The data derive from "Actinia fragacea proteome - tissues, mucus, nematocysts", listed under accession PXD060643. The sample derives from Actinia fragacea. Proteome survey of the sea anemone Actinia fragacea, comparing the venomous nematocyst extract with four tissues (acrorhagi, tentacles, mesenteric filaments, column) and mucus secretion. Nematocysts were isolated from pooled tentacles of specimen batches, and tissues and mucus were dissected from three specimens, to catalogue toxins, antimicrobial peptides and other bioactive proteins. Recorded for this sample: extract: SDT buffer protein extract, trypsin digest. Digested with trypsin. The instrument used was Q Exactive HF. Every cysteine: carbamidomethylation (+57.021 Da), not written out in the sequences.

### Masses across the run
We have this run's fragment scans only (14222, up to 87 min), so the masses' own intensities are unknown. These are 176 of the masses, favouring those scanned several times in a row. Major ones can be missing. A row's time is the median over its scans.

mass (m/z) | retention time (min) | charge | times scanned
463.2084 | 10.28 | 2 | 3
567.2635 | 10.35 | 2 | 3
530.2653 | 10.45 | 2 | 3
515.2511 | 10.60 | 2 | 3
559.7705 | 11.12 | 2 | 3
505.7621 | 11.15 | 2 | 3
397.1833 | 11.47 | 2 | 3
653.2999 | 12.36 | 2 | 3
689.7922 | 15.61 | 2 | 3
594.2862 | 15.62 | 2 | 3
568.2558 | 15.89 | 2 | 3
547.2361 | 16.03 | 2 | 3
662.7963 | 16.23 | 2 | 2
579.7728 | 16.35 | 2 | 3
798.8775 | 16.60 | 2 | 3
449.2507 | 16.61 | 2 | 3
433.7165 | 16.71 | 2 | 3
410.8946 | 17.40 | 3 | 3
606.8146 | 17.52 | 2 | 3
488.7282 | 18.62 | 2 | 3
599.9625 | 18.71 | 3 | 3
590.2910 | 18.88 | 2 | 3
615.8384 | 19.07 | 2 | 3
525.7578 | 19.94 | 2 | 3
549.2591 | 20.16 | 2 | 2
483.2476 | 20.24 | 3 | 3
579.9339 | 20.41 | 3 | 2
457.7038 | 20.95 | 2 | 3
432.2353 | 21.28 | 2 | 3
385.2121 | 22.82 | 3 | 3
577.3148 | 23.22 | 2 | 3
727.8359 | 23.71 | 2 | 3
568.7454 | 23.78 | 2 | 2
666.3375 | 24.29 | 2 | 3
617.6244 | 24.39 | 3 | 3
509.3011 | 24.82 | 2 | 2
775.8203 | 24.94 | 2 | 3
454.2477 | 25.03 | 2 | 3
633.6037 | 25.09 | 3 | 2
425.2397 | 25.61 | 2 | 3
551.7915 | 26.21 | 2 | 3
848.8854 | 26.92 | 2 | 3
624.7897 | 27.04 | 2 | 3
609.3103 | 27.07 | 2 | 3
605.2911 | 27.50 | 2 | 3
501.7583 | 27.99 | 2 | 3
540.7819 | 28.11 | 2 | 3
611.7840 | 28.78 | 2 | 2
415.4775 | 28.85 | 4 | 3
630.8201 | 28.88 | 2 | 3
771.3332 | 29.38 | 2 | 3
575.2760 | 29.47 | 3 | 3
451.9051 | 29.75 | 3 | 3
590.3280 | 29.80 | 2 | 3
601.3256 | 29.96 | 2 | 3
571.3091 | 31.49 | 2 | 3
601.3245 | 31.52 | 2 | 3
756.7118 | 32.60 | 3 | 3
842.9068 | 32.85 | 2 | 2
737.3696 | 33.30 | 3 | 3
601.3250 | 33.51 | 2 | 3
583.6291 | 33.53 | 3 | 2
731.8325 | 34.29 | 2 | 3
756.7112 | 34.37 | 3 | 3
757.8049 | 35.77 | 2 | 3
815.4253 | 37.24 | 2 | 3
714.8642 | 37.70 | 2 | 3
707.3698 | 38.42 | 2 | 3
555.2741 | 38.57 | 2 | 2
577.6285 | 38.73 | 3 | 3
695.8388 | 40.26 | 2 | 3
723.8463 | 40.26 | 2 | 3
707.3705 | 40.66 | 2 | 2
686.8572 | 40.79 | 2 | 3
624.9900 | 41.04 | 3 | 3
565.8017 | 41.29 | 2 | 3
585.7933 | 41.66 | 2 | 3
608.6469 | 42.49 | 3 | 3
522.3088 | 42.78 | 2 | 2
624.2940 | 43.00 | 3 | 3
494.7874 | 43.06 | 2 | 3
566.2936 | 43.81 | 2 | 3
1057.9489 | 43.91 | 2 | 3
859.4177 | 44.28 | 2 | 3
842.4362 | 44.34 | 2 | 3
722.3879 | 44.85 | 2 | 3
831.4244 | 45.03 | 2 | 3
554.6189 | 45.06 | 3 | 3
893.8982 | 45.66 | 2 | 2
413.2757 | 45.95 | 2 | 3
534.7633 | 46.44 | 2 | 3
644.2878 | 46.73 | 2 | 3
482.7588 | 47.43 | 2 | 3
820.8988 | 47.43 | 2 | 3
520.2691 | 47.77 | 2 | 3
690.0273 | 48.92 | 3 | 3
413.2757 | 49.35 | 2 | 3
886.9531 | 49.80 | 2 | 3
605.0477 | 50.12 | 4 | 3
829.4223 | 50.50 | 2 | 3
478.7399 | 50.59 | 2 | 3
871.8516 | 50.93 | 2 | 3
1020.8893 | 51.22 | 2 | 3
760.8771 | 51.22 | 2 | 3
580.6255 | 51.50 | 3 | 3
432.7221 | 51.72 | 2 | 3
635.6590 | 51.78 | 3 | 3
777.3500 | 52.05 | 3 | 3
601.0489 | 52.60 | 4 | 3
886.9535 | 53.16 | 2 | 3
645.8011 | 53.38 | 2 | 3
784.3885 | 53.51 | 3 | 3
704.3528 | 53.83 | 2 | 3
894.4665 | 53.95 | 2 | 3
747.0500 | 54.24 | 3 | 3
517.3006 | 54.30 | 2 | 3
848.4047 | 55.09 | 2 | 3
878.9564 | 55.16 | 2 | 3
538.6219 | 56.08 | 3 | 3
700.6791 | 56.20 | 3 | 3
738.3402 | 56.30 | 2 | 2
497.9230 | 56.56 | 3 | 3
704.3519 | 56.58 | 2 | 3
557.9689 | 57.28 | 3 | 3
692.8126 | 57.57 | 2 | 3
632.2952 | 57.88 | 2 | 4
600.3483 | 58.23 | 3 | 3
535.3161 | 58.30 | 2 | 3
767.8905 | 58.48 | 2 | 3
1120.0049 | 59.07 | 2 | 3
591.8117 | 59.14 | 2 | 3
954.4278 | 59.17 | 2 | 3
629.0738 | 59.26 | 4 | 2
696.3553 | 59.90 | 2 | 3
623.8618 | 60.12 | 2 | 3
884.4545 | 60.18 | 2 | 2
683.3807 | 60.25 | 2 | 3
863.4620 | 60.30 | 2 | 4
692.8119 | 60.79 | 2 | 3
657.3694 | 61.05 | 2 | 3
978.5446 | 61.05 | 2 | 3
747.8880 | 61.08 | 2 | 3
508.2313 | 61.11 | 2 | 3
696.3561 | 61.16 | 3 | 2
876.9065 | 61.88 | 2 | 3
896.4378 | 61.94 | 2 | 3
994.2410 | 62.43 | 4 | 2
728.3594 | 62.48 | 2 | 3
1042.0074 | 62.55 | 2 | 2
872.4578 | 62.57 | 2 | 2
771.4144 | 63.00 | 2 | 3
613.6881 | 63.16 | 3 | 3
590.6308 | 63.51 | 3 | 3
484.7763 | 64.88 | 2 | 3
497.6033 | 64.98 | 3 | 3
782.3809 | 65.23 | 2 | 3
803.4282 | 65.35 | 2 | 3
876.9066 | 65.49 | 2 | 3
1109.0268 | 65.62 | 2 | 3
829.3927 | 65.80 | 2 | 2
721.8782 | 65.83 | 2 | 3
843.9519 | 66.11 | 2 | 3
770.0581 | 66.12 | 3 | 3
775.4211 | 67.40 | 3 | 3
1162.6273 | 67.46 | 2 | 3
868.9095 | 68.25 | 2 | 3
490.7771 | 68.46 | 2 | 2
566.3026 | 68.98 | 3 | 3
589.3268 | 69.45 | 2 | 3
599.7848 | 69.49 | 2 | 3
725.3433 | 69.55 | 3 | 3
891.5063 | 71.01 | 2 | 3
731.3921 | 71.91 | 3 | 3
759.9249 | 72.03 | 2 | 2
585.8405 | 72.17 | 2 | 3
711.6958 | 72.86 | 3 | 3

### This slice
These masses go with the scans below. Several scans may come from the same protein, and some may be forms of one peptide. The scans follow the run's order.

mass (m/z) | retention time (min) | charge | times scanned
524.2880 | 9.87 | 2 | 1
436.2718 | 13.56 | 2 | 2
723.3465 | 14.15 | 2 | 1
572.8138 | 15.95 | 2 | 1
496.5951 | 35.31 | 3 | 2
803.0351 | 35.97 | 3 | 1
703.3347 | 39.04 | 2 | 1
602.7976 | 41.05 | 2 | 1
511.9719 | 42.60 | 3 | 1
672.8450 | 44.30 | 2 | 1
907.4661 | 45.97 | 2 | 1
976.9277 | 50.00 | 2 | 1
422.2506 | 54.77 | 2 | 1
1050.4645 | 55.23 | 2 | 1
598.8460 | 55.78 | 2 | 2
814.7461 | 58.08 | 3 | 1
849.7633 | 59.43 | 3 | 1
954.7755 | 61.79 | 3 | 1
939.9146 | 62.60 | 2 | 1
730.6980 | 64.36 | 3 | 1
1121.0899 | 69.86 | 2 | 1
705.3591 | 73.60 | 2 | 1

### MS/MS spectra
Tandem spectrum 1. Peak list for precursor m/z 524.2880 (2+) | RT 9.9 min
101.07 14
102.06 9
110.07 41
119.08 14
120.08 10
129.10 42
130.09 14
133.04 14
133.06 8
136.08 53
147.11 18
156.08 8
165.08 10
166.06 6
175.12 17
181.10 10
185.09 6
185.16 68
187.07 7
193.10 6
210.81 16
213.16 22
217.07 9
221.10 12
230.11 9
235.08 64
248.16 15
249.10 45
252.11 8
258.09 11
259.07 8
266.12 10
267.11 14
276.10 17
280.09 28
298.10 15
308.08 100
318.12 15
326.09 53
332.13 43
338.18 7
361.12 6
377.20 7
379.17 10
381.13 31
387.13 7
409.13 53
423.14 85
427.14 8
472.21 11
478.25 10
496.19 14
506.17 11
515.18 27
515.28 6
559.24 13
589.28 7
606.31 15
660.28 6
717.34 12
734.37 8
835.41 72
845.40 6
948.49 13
Top hit: VLTQQTETK - 0.99
Protein: THO complex subunit 7 homolog (LOC116305823, A0A6P8IX36, Actinia tenebrosa)
Fragment ions: 101.07: imm(Q), 102.06: imm(E), 129.10: y1-H2O, 130.09: y1-NH3, 147.11: y1, 185.16: a2, 213.16: b2, 248.16: y2, 377.20: y3, 478.25: y4, 515.28: prec-H2O++, 589.28: y5-NH3, 606.31: y5, 717.34: y6-NH3, 734.37: y6, 835.41: y7, 948.49: y8

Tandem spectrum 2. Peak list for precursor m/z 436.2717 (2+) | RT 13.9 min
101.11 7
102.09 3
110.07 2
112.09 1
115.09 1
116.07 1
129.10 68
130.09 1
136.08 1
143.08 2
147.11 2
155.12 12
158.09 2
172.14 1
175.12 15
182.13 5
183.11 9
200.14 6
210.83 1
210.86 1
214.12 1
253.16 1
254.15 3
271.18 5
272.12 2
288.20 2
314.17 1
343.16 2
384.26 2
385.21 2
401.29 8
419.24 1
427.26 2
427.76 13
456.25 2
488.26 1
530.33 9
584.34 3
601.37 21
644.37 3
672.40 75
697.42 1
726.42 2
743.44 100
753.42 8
Top hit: KAAAELLR - 0.99
Protein: Myosin heavy chain, striated muscle-like isoform X1 (LOC116299520, A0A6P8IE54, Actinia tenebrosa)
Fragment ions: 101.11: a1, 112.09: imm(R-NH3), 115.09: internal AA-CO, 143.08: internal AA, 158.09: y1-NH3, 172.14: a2, 175.12: y1, 182.13: b2-H2O, 183.11: b2-NH3, 200.14: b2, 214.12: internal AAA, 253.16: b3-H2O, 254.15: b3-NH3, 271.18: b3, 272.12: internal AAE, 288.20: y2, 314.17: internal AEL, 343.16: internal AAAE, 384.26: y3-NH3, 385.21: internal AAEL, 401.29: y3, 427.26: prec-H2O++, 427.76: prec-NH3++, 530.33: y4, 584.34: b6, 601.37: y5, 672.40: y6, 697.42: b7, 726.42: y7-NH3, 743.44: y7

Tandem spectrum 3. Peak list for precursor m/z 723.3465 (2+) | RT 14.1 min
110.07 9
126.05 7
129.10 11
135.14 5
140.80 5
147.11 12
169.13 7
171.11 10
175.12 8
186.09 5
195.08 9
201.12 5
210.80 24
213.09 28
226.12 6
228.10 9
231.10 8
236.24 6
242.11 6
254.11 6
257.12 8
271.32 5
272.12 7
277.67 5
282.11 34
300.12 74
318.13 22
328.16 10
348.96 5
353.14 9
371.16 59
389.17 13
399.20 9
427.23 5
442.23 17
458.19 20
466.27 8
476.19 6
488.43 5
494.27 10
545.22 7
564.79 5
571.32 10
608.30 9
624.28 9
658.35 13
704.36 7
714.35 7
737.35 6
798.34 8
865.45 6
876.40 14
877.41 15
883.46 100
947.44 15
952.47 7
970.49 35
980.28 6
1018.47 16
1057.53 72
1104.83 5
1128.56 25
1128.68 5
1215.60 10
Top hit: (ac)-STSASSPQSSHSLK - 0.99
Protein: Coiled-coil domain-containing protein CG32809-like isoform X3 (LOC116302944, A0A6P8IMI1, Actinia tenebrosa)
Fragment ions: 110.07: imm(H), 129.10: y1-H2O, 147.11: y1, 201.12: internal SL, 213.09: b2-H2O, 226.12: internal PQ, 231.10: b2, 254.11: internal SSP-H2O, 272.12: internal SSP, 300.12: b3-H2O, 318.13: b3, 371.16: b4-H2O, 389.17: b4, 442.23: y8++, 458.19: b5-H2O, 466.27: y4-H2O, 476.19: b5, 545.22: b6-H2O, 571.32: y5, 608.30: y12++, 624.28: internal PQSSHS, 658.35: y6, 714.35: prec-H2O++, 865.45: y8-H2O, 883.46: y8, 952.47: y9-H2O, 970.49: y9, 1057.53: y10, 1128.56: y11, 1215.60: y12

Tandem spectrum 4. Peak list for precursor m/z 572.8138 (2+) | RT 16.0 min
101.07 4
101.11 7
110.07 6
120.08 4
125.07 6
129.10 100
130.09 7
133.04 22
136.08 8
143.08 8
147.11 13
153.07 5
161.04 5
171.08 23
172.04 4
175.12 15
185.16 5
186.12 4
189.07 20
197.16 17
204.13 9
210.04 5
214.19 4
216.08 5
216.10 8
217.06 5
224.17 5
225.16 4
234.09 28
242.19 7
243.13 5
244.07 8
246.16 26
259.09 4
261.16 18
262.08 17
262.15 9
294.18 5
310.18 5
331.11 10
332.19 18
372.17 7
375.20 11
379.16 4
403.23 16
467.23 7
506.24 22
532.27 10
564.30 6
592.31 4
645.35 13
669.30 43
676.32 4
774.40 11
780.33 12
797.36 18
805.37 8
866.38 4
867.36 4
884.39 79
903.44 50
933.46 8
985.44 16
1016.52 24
Top hit: KIEELEAAGGK - 0.99
Protein: Myosin heavy chain, striated muscle-like isoform X1 (LOC116299520, A0A6P8IE54, Actinia tenebrosa)
Fragment ions: 101.11: a1, 129.10: y1-H2O, 130.09: y1-NH3, 147.11: y1, 186.12: y2-H2O, 204.13: y2, 214.19: a2, 224.17: b2-H2O, 225.16: b2-NH3, 242.19: b2, 261.16: y3, 332.19: y4, 372.17: internal IEE, 403.23: y5, 532.27: y6, 564.30: prec-NH3++, 645.35: y7, 774.40: y8, 903.44: y9, 1016.52: y10

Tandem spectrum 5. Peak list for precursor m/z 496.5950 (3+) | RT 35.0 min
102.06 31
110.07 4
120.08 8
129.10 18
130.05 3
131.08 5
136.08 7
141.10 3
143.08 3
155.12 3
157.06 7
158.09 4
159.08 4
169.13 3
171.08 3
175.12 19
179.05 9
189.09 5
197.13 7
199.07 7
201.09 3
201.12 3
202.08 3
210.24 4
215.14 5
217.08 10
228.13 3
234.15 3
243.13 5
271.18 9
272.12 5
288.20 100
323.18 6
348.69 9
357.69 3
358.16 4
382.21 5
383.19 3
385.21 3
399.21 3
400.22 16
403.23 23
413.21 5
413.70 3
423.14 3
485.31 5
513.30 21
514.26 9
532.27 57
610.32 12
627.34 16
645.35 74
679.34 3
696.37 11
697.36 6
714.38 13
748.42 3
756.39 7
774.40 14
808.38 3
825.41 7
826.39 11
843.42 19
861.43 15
Top hit: KAAELNSELEDLR - 0.99
Protein: Myosin heavy chain, striated muscle-like isoform X1 (LOC116299520, A0A6P8IE54, Actinia tenebrosa)
Fragment ions: 102.06: imm(E), 143.08: internal AA, 158.09: y1-NH3, 175.12: y1, 189.09: internal SE-CO, 199.07: internal SE-H2O, 201.09: internal AE, 202.08: internal NS, 215.14: internal EL-CO, 217.08: internal SE, 228.13: internal LN, 243.13: internal EL, 271.18: b3, 272.12: internal AAE, 288.20: y2, 323.18: y5++, 348.69: b7-H2O++, 357.69: b7++, 358.16: internal LED, 382.21: b4-H2O, 383.19: b4-NH3, 385.21: internal AAEL, 400.22: b4, 403.23: y3, 413.21: b8-H2O++, 413.70: b8-NH3++, 485.31: a5, 513.30: b5, 514.26: y4-H2O, 532.27: y4, 610.32: b6-NH3, 627.34: b6, 645.35: y5, 696.37: b7-H2O, 714.38: b7, 756.39: y6-H2O, 774.40: y6, 825.41: b8-H2O, 826.39: b8-NH3, 843.42: b8, 861.43: y7

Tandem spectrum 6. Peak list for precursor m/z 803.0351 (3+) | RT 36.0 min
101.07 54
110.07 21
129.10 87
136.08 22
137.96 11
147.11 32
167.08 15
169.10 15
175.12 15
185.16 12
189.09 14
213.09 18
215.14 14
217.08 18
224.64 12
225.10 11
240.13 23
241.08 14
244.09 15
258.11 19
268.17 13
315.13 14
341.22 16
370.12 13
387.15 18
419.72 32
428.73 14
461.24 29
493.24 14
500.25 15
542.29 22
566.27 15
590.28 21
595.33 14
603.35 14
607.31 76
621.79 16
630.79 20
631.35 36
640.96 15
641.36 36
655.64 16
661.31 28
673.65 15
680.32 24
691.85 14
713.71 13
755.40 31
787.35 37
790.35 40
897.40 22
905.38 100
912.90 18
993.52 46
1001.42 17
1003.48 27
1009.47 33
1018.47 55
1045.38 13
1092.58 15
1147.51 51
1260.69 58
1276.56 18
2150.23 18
Top hit: KLDGQVNTM(ox)QEELDEAENEAK - 0.99
Protein: Myosin heavy chain, striated muscle-like isoform X1 (LOC116299520, A0A6P8IE54, Actinia tenebrosa)
Fragment ions: 101.07: imm(Q), 129.10: y1-H2O, 147.11: y1, 315.13: internal AEN, 387.15: internal QEE, 419.72: b8-H2O++, 428.73: b8++, 461.24: y4, 493.24: b9-H2O++, 542.29: b5, 566.27: b10++, 590.28: y5, 621.79: b11-H2O++, 630.79: b11++, 641.36: b6, 661.31: y6, 755.40: b7, 790.35: y7, 905.38: y8, 1003.48: b9, 1018.47: y9, 1147.51: y10, 1276.56: y11

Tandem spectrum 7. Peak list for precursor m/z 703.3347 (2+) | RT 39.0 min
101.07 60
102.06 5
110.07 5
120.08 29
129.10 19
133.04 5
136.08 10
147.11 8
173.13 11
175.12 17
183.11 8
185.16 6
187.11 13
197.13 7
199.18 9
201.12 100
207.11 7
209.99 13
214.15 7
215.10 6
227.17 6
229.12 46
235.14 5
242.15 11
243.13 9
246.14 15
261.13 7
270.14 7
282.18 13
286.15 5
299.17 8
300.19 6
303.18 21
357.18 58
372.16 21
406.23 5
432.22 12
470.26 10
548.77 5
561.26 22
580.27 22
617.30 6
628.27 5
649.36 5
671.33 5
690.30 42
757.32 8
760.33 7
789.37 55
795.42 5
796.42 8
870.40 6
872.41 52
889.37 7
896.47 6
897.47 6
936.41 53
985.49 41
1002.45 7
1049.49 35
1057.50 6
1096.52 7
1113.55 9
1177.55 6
Top hit: none found

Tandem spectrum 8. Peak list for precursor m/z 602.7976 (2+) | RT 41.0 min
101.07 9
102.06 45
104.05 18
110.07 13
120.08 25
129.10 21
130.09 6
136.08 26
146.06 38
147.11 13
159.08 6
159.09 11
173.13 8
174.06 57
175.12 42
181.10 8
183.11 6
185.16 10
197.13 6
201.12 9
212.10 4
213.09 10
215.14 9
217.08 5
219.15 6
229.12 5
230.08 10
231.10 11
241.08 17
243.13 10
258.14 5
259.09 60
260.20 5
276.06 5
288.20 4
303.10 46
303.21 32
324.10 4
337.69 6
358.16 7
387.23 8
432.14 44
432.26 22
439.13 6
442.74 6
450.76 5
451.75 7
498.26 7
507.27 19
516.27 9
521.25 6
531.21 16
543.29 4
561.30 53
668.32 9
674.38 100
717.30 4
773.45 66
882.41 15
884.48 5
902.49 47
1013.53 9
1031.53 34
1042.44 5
Top hit: unknown

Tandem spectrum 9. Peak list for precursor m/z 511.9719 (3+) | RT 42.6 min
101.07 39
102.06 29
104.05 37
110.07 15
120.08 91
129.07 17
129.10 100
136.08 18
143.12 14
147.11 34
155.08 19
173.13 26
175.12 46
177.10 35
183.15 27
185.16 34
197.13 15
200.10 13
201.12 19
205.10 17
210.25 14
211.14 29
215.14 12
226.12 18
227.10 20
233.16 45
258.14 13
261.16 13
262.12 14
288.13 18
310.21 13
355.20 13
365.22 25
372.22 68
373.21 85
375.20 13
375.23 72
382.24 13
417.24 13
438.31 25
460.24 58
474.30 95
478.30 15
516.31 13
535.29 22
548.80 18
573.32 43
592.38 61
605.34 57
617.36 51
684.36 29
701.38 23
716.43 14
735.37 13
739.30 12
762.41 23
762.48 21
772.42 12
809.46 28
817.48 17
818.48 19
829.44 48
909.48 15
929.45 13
Top hit: KVPLPGLGAQLSPEK - 0.99
Protein: Coiled-coil domain-containing protein CG32809-like isoform X3 (LOC116302944, A0A6P8IMI1, Actinia tenebrosa)
Fragment ions: 101.07: imm(Q), 102.06: imm(E), 129.10: y1-H2O, 147.11: y1, 211.14: b2-NH3, 258.14: y2-H2O, 310.21: internal VPL, 355.20: y3-H2O, 365.22: internal PLPG, 373.21: y3, 438.31: b4, 460.24: y4, 478.30: internal PLPGL, 548.80: y11++, 573.32: y5, 592.38: b6, 605.34: y12++, 684.36: y6-NH3, 701.38: y6, 762.48: b8, 772.42: y7, 829.44: y8

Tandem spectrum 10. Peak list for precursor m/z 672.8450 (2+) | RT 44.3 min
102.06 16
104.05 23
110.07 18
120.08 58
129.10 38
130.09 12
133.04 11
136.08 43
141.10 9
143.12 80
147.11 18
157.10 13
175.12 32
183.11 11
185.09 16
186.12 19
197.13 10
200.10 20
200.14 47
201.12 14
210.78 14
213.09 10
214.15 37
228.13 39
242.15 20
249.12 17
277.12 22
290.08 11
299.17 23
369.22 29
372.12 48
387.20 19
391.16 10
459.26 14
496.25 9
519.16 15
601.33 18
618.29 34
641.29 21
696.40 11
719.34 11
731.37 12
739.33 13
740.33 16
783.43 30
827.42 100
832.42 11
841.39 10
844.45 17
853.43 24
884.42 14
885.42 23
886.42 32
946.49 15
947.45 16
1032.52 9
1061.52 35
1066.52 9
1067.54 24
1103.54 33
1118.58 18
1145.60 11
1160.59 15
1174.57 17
Top hit: SPVDSYDIVPPR - 0.90
Protein: GRB2-associated-binding protein 1-like isoform X1 (LOC116300273, A0A6P8IEY6, Actinia tenebrosa)
Fragment ions: 136.08: imm(Y), 157.10: a2, 175.12: y1, 185.09: b2, 369.22: y3, 696.40: y6, 946.49: y8, 1061.52: y9, 1160.59: y10

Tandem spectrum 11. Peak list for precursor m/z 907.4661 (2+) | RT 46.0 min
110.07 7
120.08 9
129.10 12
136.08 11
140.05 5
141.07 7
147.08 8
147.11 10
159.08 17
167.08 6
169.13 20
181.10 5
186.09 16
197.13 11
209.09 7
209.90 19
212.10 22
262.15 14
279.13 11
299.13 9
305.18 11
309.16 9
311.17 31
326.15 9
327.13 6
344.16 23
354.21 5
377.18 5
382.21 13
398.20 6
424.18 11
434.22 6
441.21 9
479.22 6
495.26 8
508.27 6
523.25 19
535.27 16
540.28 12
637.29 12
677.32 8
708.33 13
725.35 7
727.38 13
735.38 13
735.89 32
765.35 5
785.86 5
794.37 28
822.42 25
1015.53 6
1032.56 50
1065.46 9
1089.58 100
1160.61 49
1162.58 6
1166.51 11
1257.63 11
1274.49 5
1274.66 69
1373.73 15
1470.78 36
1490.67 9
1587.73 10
Top hit: GTANPVNAGPISSLTESAK - 0.99
Protein: Late endosomal/lysosomal adaptor and MAPK and MTOR activator 5 (LOC116289328, A0A6P8HA96, Actinia tenebrosa)
Fragment ions: 129.10: y1-H2O, 141.07: b2-H2O, 147.11: y1, 159.08: b2, 169.13: internal PV-CO, 186.09: internal AN, 197.13: internal PV, 212.10: b3-H2O, 305.18: y3, 311.17: internal NPV, 326.15: b4-H2O, 327.13: b4-NH3, 344.16: b4, 382.21: internal ANPV, 424.18: b5-NH3, 434.22: y4, 441.21: b5, 508.27: y10-NH3++, 523.25: b6-NH3, 535.27: y5, 540.28: b6, 637.29: b7-NH3, 708.33: b8-NH3, 725.35: b8, 727.38: y15-NH3++, 735.38: y7, 735.89: y15++, 765.35: b9-NH3, 822.42: y8, 1015.53: y10-NH3, 1032.56: y10, 1089.58: y11, 1160.61: y12, 1257.63: y13-NH3, 1274.66: y13, 1373.73: y14, 1470.78: y15

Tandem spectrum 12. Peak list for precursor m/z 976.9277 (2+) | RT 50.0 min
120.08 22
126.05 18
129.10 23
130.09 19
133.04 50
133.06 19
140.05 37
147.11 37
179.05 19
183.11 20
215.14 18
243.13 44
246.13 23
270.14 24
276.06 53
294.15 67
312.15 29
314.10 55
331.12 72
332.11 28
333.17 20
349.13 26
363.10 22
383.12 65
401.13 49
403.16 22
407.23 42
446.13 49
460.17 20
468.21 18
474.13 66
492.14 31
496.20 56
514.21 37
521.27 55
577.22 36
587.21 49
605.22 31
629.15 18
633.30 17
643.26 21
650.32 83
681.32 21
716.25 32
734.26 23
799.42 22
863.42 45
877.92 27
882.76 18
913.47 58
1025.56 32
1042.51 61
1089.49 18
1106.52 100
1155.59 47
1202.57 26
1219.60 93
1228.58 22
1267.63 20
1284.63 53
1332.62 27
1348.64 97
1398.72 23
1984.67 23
Top hit: ESDCIELENNVENLM(ox)K - 0.90
Protein: Myosin heavy chain, striated muscle-like isoform X1 (LOC116299520, A0A6P8IE54, Actinia tenebrosa)
Fragment ions: 129.10: y1-H2O, 130.09: y1-NH3, 133.04: imm(C(cam)), 147.11: y1, 215.14: internal IE-CO, 243.13: internal IE, 276.06: internal DC, 294.15: y2, 314.10: b3-H2O, 332.11: b3, 363.10: internal SDC, 403.16: internal CIE, 407.23: y3, 474.13: b4-H2O, 492.14: b4, 521.27: y4, 577.22: a5, 587.21: b5-H2O, 605.22: b5, 650.32: y5, 716.25: b6-H2O, 734.26: b6, 799.42: y7-CH4SO, 863.42: y7, 913.47: y8-CH4SO, 1042.51: y9-CH4SO, 1089.49: y9-NH3, 1106.52: y9, 1155.59: y10-CH4SO, 1202.57: y10-NH3, 1219.60: y10, 1284.63: y11-CH4SO, 1348.64: y11

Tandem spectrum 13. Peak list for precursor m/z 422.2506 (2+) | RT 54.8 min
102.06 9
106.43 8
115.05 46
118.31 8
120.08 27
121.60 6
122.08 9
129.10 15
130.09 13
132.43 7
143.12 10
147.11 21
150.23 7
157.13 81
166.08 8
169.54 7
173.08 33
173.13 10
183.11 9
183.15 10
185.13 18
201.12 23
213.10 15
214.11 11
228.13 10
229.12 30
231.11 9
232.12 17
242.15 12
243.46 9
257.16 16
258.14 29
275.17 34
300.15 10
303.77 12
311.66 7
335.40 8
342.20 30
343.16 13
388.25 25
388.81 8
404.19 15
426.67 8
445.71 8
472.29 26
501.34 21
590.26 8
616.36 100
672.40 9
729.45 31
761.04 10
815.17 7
Top hit: NLDLLQK - 0.45 or NLDLQLK - 0.30
Fragment ions (first sequence): 129.10: y1-H2O, 130.09: y1-NH3, 147.11: y1, 228.13: b2, 257.16: y2-H2O, 258.14: y2-NH3, 275.17: y2, 342.20: internal LDL, 343.16: b3, 388.25: y3, 501.34: y4, 616.36: y5, 729.45: y6

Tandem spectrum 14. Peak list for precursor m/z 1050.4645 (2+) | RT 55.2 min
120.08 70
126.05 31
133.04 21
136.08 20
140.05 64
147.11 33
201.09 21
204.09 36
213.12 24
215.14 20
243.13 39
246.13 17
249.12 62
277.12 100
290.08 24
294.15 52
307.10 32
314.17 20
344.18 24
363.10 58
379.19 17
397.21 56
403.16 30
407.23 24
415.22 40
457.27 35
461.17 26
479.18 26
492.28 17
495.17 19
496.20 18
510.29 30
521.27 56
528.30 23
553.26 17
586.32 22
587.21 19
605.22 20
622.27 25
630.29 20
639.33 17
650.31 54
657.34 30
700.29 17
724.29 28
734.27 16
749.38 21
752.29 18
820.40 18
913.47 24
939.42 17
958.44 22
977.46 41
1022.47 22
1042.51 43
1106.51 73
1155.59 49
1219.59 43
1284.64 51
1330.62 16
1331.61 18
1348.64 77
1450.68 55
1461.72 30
Compared with scan 12, the neutral mass is about 147.07 Da heavier. Recurring here: that scan's y1, y2, y3, y4, y5, y9, y10 and y11. Moved by the same mass: scan 12's b3 to 479.18 (b4 here), b5 to 752.29 (b6 here).
Top hit: FESDCIELENNVENLM(ox)K - 0.99
Protein: Myosin heavy chain, striated muscle-like isoform X1 (LOC116299520, A0A6P8IE54, Actinia tenebrosa)
Fragment ions: 120.08: imm(F), 133.04: imm(C(cam)), 147.11: y1, 215.14: internal IE-CO, 243.13: internal IE, 249.12: a2, 277.12: b2, 294.15: y2, 363.10: internal SDC, 403.16: internal CIE, 407.23: y3, 457.27: y4-CH4SO, 461.17: b4-H2O, 479.18: b4, 521.27: y4, 586.32: y5-CH4SO, 650.31: y5, 724.29: a6, 734.27: b6-H2O, 749.38: y6, 752.29: b6, 913.47: y8-CH4SO, 977.46: y8, 1042.51: y9-CH4SO, 1106.51: y9, 1155.59: y10-CH4SO, 1219.59: y10, 1284.64: y11-CH4SO, 1330.62: y11-H2O, 1331.61: y11-NH3, 1348.64: y11, 1461.72: y12

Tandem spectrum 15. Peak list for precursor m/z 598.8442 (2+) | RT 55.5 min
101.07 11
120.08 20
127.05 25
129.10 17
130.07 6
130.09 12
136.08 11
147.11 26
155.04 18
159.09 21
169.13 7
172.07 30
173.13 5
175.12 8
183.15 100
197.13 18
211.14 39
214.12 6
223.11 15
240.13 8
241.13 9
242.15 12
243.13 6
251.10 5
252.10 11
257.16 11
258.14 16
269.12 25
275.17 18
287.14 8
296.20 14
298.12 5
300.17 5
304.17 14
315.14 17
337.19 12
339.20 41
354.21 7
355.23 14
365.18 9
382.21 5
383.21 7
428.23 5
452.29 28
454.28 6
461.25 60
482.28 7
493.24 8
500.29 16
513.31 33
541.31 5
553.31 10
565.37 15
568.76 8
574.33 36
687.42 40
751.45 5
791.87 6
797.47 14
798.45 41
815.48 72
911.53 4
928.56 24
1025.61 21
Top hit: GNPIQIIWQK - 0.99
Protein: Uncharacterized protein LOC116305849 (LOC116305849, A0A6P8J0I3, Actinia tenebrosa)
Fragment ions: 101.07: imm(Q), 129.10: y1-H2O, 130.09: y1-NH3, 147.11: y1, 155.04: b2-NH3, 159.09: imm(W), 172.07: b2, 183.15: internal PI-CO, 211.14: internal PI, 241.13: a3, 242.15: internal IQ, 252.10: b3-NH3, 257.16: y2-H2O, 258.14: y2-NH3, 269.12: b3, 275.17: y2, 300.17: internal IW, 315.14: internal WQ, 339.20: internal PIQ, 354.21: a4, 355.23: internal IQI, 365.18: b4-NH3, 382.21: b4, 428.23: internal IWQ, 452.29: internal PIQI, 461.25: y3, 493.24: b5-NH3, 513.31: y8++, 541.31: internal QIIW, 565.37: internal PIQII, 574.33: y4, 687.42: y5, 751.45: internal PIQIIW, 798.45: y6-NH3, 815.48: y6, 911.53: y7-NH3, 928.56: y7, 1025.61: y8

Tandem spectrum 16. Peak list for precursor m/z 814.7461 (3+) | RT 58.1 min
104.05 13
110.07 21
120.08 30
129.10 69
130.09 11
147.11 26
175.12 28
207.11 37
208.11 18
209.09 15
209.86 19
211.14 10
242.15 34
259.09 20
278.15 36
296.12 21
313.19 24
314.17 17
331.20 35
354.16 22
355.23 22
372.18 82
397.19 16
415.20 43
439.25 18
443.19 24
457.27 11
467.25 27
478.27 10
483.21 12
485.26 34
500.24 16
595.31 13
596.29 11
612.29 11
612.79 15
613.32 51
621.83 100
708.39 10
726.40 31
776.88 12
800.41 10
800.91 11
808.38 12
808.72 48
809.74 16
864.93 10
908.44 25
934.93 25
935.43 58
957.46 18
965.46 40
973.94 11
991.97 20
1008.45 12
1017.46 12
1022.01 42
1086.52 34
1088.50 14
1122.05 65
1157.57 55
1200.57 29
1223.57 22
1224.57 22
Top hit: KAAELNSELEDLRNQLEQADR - 0.99
Protein: Myosin heavy chain, striated muscle-like isoform X1 (LOC116299520, A0A6P8IE54, Actinia tenebrosa)
Fragment ions: 175.12: y1, 314.17: internal AEL, 354.16: internal ELE-H2O, 372.18: internal ELE, 613.32: y10-NH3++, 621.83: y10++, 800.41: y13++, 800.91: y13++ 13C, 864.93: y14++, 908.44: y15++, 965.46: y16++, 1022.01: y17++, 1086.52: y18++, 1122.05: y19++, 1157.57: y20++, 1200.57: b11

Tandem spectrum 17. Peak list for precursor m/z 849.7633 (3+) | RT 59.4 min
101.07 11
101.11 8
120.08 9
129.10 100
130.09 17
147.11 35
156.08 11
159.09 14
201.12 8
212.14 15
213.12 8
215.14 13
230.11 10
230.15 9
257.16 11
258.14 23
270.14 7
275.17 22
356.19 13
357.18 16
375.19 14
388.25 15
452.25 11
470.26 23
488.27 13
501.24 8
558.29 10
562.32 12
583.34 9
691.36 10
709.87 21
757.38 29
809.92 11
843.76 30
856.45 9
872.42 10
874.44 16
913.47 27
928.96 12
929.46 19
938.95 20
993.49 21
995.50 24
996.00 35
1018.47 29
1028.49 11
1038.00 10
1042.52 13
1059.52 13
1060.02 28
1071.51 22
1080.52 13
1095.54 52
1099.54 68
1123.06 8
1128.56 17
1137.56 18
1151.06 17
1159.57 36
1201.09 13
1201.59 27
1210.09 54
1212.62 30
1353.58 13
Top hit: unidentified

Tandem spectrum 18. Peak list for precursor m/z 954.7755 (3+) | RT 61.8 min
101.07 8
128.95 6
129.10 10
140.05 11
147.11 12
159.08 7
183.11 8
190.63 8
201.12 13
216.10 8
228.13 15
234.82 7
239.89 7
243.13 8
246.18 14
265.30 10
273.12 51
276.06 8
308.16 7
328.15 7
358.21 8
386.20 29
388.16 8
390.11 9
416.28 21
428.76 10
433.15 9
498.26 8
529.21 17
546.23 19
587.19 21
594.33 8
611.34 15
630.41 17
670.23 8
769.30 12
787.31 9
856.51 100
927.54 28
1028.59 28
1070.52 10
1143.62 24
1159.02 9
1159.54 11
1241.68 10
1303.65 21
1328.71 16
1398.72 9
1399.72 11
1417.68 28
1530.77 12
Top hit: SANICPSDDGDTVLNCDTAPETLGIVK - 0.99
Protein: Uncharacterized protein LOC116289652 (LOC116289652, A0A6P8HII3, Actinia tenebrosa)
Fragment ions: 129.10: y1-H2O, 147.11: y1, 159.08: b2, 183.11: internal TV-H2O, 201.12: internal TV, 228.13: internal NI, 246.18: y2, 273.12: b3, 276.06: internal CD, 328.15: internal PET, 358.21: a4, 386.20: b4, 390.11: internal NCD, 416.28: y4, 428.76: y8++, 498.26: internal PETLG, 529.21: b5-NH3, 546.23: b5, 587.19: internal PSDDGD, 611.34: internal PETLGI, 630.41: y6, 856.51: y8, 927.54: y9, 1028.59: y10, 1143.62: y11, 1303.65: y12, 1417.68: y13, 1530.77: y14

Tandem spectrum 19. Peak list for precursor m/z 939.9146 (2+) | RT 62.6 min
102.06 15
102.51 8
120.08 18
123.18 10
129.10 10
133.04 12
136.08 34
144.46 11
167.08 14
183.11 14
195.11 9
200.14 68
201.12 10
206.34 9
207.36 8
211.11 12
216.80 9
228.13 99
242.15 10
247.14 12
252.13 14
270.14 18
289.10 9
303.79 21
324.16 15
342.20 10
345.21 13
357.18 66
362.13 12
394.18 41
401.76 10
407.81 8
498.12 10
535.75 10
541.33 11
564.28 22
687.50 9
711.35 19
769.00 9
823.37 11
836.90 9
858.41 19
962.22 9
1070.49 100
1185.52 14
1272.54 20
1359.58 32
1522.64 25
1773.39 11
Top hit: NLEYSSDPDFFGICSK - 0.99
Protein: Zyxin (LOC116286839, A0A6P8H1K7, Actinia tenebrosa)
Fragment ions: 102.06: imm(E), 120.08: imm(F), 129.10: y1-H2O, 133.04: imm(C(cam)), 136.08: imm(Y), 200.14: a2, 211.11: b2-NH3, 228.13: b2, 357.18: b3, 394.18: y3, 535.75: y9++, 564.28: y5, 711.35: y6, 858.41: y7, 1070.49: y9, 1185.52: y10, 1272.54: y11, 1359.58: y12, 1522.64: y13

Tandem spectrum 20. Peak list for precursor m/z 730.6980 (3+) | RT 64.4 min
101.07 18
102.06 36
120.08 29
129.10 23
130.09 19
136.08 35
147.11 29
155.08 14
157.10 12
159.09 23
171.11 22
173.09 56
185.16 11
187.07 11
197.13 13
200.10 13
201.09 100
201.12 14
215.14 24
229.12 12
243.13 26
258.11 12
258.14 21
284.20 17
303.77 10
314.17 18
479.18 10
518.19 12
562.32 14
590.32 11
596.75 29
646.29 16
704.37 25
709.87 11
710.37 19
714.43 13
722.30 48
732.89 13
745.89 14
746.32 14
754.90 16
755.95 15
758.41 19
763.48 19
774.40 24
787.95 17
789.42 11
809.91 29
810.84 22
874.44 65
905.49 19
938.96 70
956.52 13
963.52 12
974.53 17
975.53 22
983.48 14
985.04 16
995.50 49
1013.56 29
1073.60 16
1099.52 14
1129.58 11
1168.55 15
Top hit: AELEEAEERVETLESSLQK - 0.99
Protein: Myosin heavy chain, striated muscle-like isoform X1 (LOC116299520, A0A6P8IE54, Actinia tenebrosa)
Fragment ions: 101.07: imm(Q), 102.06: imm(E), 129.10: y1-H2O, 130.09: y1-NH3, 147.11: y1, 173.09: a2, 201.09: b2, 258.14: y2-NH3, 314.17: b3, 562.32: y5, 709.87: y12++, 774.40: y13++, 809.91: y14++, 874.44: y15++, 905.49: y8, 938.96: y16++, 995.50: y17++

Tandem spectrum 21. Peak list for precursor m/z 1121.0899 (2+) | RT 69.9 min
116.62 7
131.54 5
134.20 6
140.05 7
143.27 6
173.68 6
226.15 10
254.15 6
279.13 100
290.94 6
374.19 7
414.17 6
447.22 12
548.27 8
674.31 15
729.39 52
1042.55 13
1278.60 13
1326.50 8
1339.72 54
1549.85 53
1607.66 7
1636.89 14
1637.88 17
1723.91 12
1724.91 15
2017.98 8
Top hit: YTGPVSSPLPSLEALPQDTLR - 0.90
Protein: Glypican-6-like (LOC116286808, A0A6P8H9T8, Actinia tenebrosa)
Fragment ions: 254.15: internal GPV, 674.31: b7-H2O, 729.39: y6, 1042.55: y9, 1339.72: y12, 1549.85: y14, 1636.89: y15, 1637.88: y15 13C, 1723.91: y16, 1724.91: y16 13C

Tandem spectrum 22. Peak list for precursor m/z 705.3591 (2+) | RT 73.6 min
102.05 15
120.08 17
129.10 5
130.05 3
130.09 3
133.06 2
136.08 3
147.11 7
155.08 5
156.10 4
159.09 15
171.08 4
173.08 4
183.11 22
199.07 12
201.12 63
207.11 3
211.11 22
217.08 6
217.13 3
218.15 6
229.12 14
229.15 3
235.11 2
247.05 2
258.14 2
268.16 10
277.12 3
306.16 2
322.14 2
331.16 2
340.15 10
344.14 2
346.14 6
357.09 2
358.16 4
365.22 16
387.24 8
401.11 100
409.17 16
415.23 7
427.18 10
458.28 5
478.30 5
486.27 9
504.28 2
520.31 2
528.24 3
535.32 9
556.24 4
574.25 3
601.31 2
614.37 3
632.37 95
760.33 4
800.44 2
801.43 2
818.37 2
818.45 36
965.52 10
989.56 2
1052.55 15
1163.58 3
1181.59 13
Top hit: EVESFWPGLFAK - 0.99
Protein: Large ribosomal subunit protein P1 (LOC116286508, A0A6P8H8Z8, Actinia tenebrosa)
Fragment ions: 102.05: a1, 120.08: imm(F), 129.10: y1-H2O, 130.09: y1-NH3, 147.11: y1, 155.08: internal PG, 159.09: imm(W), 199.07: internal ES-H2O, 201.12: a2, 207.11: internal SF-CO, 211.11: b2-H2O, 217.08: internal ES, 218.15: y2, 229.12: b2, 235.11: internal SF, 268.16: internal PGL, 340.15: b3-H2O, 358.16: b3, 365.22: y3, 415.23: internal PGLF, 427.18: b4-H2O, 478.30: y4, 486.27: internal PGLFA, 535.32: y5, 574.25: b5-H2O, 632.37: y6, 760.33: b6-H2O, 801.43: y7-NH3, 818.45: y7, 965.52: y8, 1052.55: y9, 1163.58: y10-H2O, 1181.59: y10

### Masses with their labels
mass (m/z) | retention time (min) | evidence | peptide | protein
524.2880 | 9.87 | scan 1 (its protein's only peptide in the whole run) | VLTQQTETK | THO complex subunit 7 homolog (A0A6P8IX36) (rests on one peptide)
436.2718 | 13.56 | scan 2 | KAAAELLR | Myosin heavy chain, striated muscle-like isoform X1 (A0A6P8IE54)
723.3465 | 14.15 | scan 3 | (ac)-STSASSPQSSHSLK | Coiled-coil domain-containing protein CG32809-like isoform X3 (A0A6P8IMI1)
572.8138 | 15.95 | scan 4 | KIEELEAAGGK | Myosin heavy chain, striated muscle-like isoform X1 (A0A6P8IE54)
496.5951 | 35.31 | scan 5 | KAAELNSELEDLR | Myosin heavy chain, striated muscle-like isoform X1 (A0A6P8IE54)
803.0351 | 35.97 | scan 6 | KLDGQVNTM(ox)QEELDEAENEAK | Myosin heavy chain, striated muscle-like isoform X1 (A0A6P8IE54)
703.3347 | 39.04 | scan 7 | no label | -
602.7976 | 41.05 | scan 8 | no label | -
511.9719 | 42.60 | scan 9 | KVPLPGLGAQLSPEK | Coiled-coil domain-containing protein CG32809-like isoform X3 (A0A6P8IMI1)
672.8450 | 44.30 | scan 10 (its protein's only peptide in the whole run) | SPVDSYDIVPPR | GRB2-associated-binding protein 1-like isoform X1 (A0A6P8IEY6) (rests on one peptide)
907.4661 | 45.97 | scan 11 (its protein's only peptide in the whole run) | GTANPVNAGPISSLTESAK | Late endosomal/lysosomal adaptor and MAPK and MTOR activator 5 (A0A6P8HA96) (rests on one peptide)
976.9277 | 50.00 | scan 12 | ESDCIELENNVENLM(ox)K | Myosin heavy chain, striated muscle-like isoform X1 (A0A6P8IE54)
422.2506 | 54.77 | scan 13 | NLDLLQK (only a guess) | -
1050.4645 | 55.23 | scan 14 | FESDCIELENNVENLM(ox)K | Myosin heavy chain, striated muscle-like isoform X1 (A0A6P8IE54)
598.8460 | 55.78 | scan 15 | GNPIQIIWQK | Uncharacterized protein LOC116305849 (A0A6P8J0I3)
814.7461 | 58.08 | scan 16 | KAAELNSELEDLRNQLEQADR | Myosin heavy chain, striated muscle-like isoform X1 (A0A6P8IE54)
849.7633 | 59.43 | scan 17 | no label | -
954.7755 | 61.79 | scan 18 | SANICPSDDGDTVLNCDTAPETLGIVK | Uncharacterized protein LOC116289652 (A0A6P8HII3)
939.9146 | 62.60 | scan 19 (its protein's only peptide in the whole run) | NLEYSSDPDFFGICSK | Zyxin (A0A6P8H1K7) (rests on one peptide)
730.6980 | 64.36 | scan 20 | AELEEAEERVETLESSLQK | Myosin heavy chain, striated muscle-like isoform X1 (A0A6P8IE54)
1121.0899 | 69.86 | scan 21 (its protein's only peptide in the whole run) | YTGPVSSPLPSLEALPQDTLR | Glypican-6-like (A0A6P8H9T8) (rests on one peptide)
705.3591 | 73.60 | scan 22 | EVESFWPGLFAK | Large ribosomal subunit protein P1 (A0A6P8H8Z8)

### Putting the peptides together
- Scans 2, 4, 5, 6, 12, 14, 16 and 20: 8 peptides of Myosin heavy chain, striated muscle-like isoform X1 (LOC116299520, A0A6P8IE54, Actinia tenebrosa). These scans cover residues 1608-1624, 1667-1687, 1719-1739, 1747-1754, 1786-1796 and 1891-1909 of its 1948 residues.
- Scans 3 and 9: 2 peptides of Coiled-coil domain-containing protein CG32809-like isoform X3 (LOC116302944, A0A6P8IMI1, Actinia tenebrosa). These scans cover residues 2-15 and 346-360 of its 800 residues.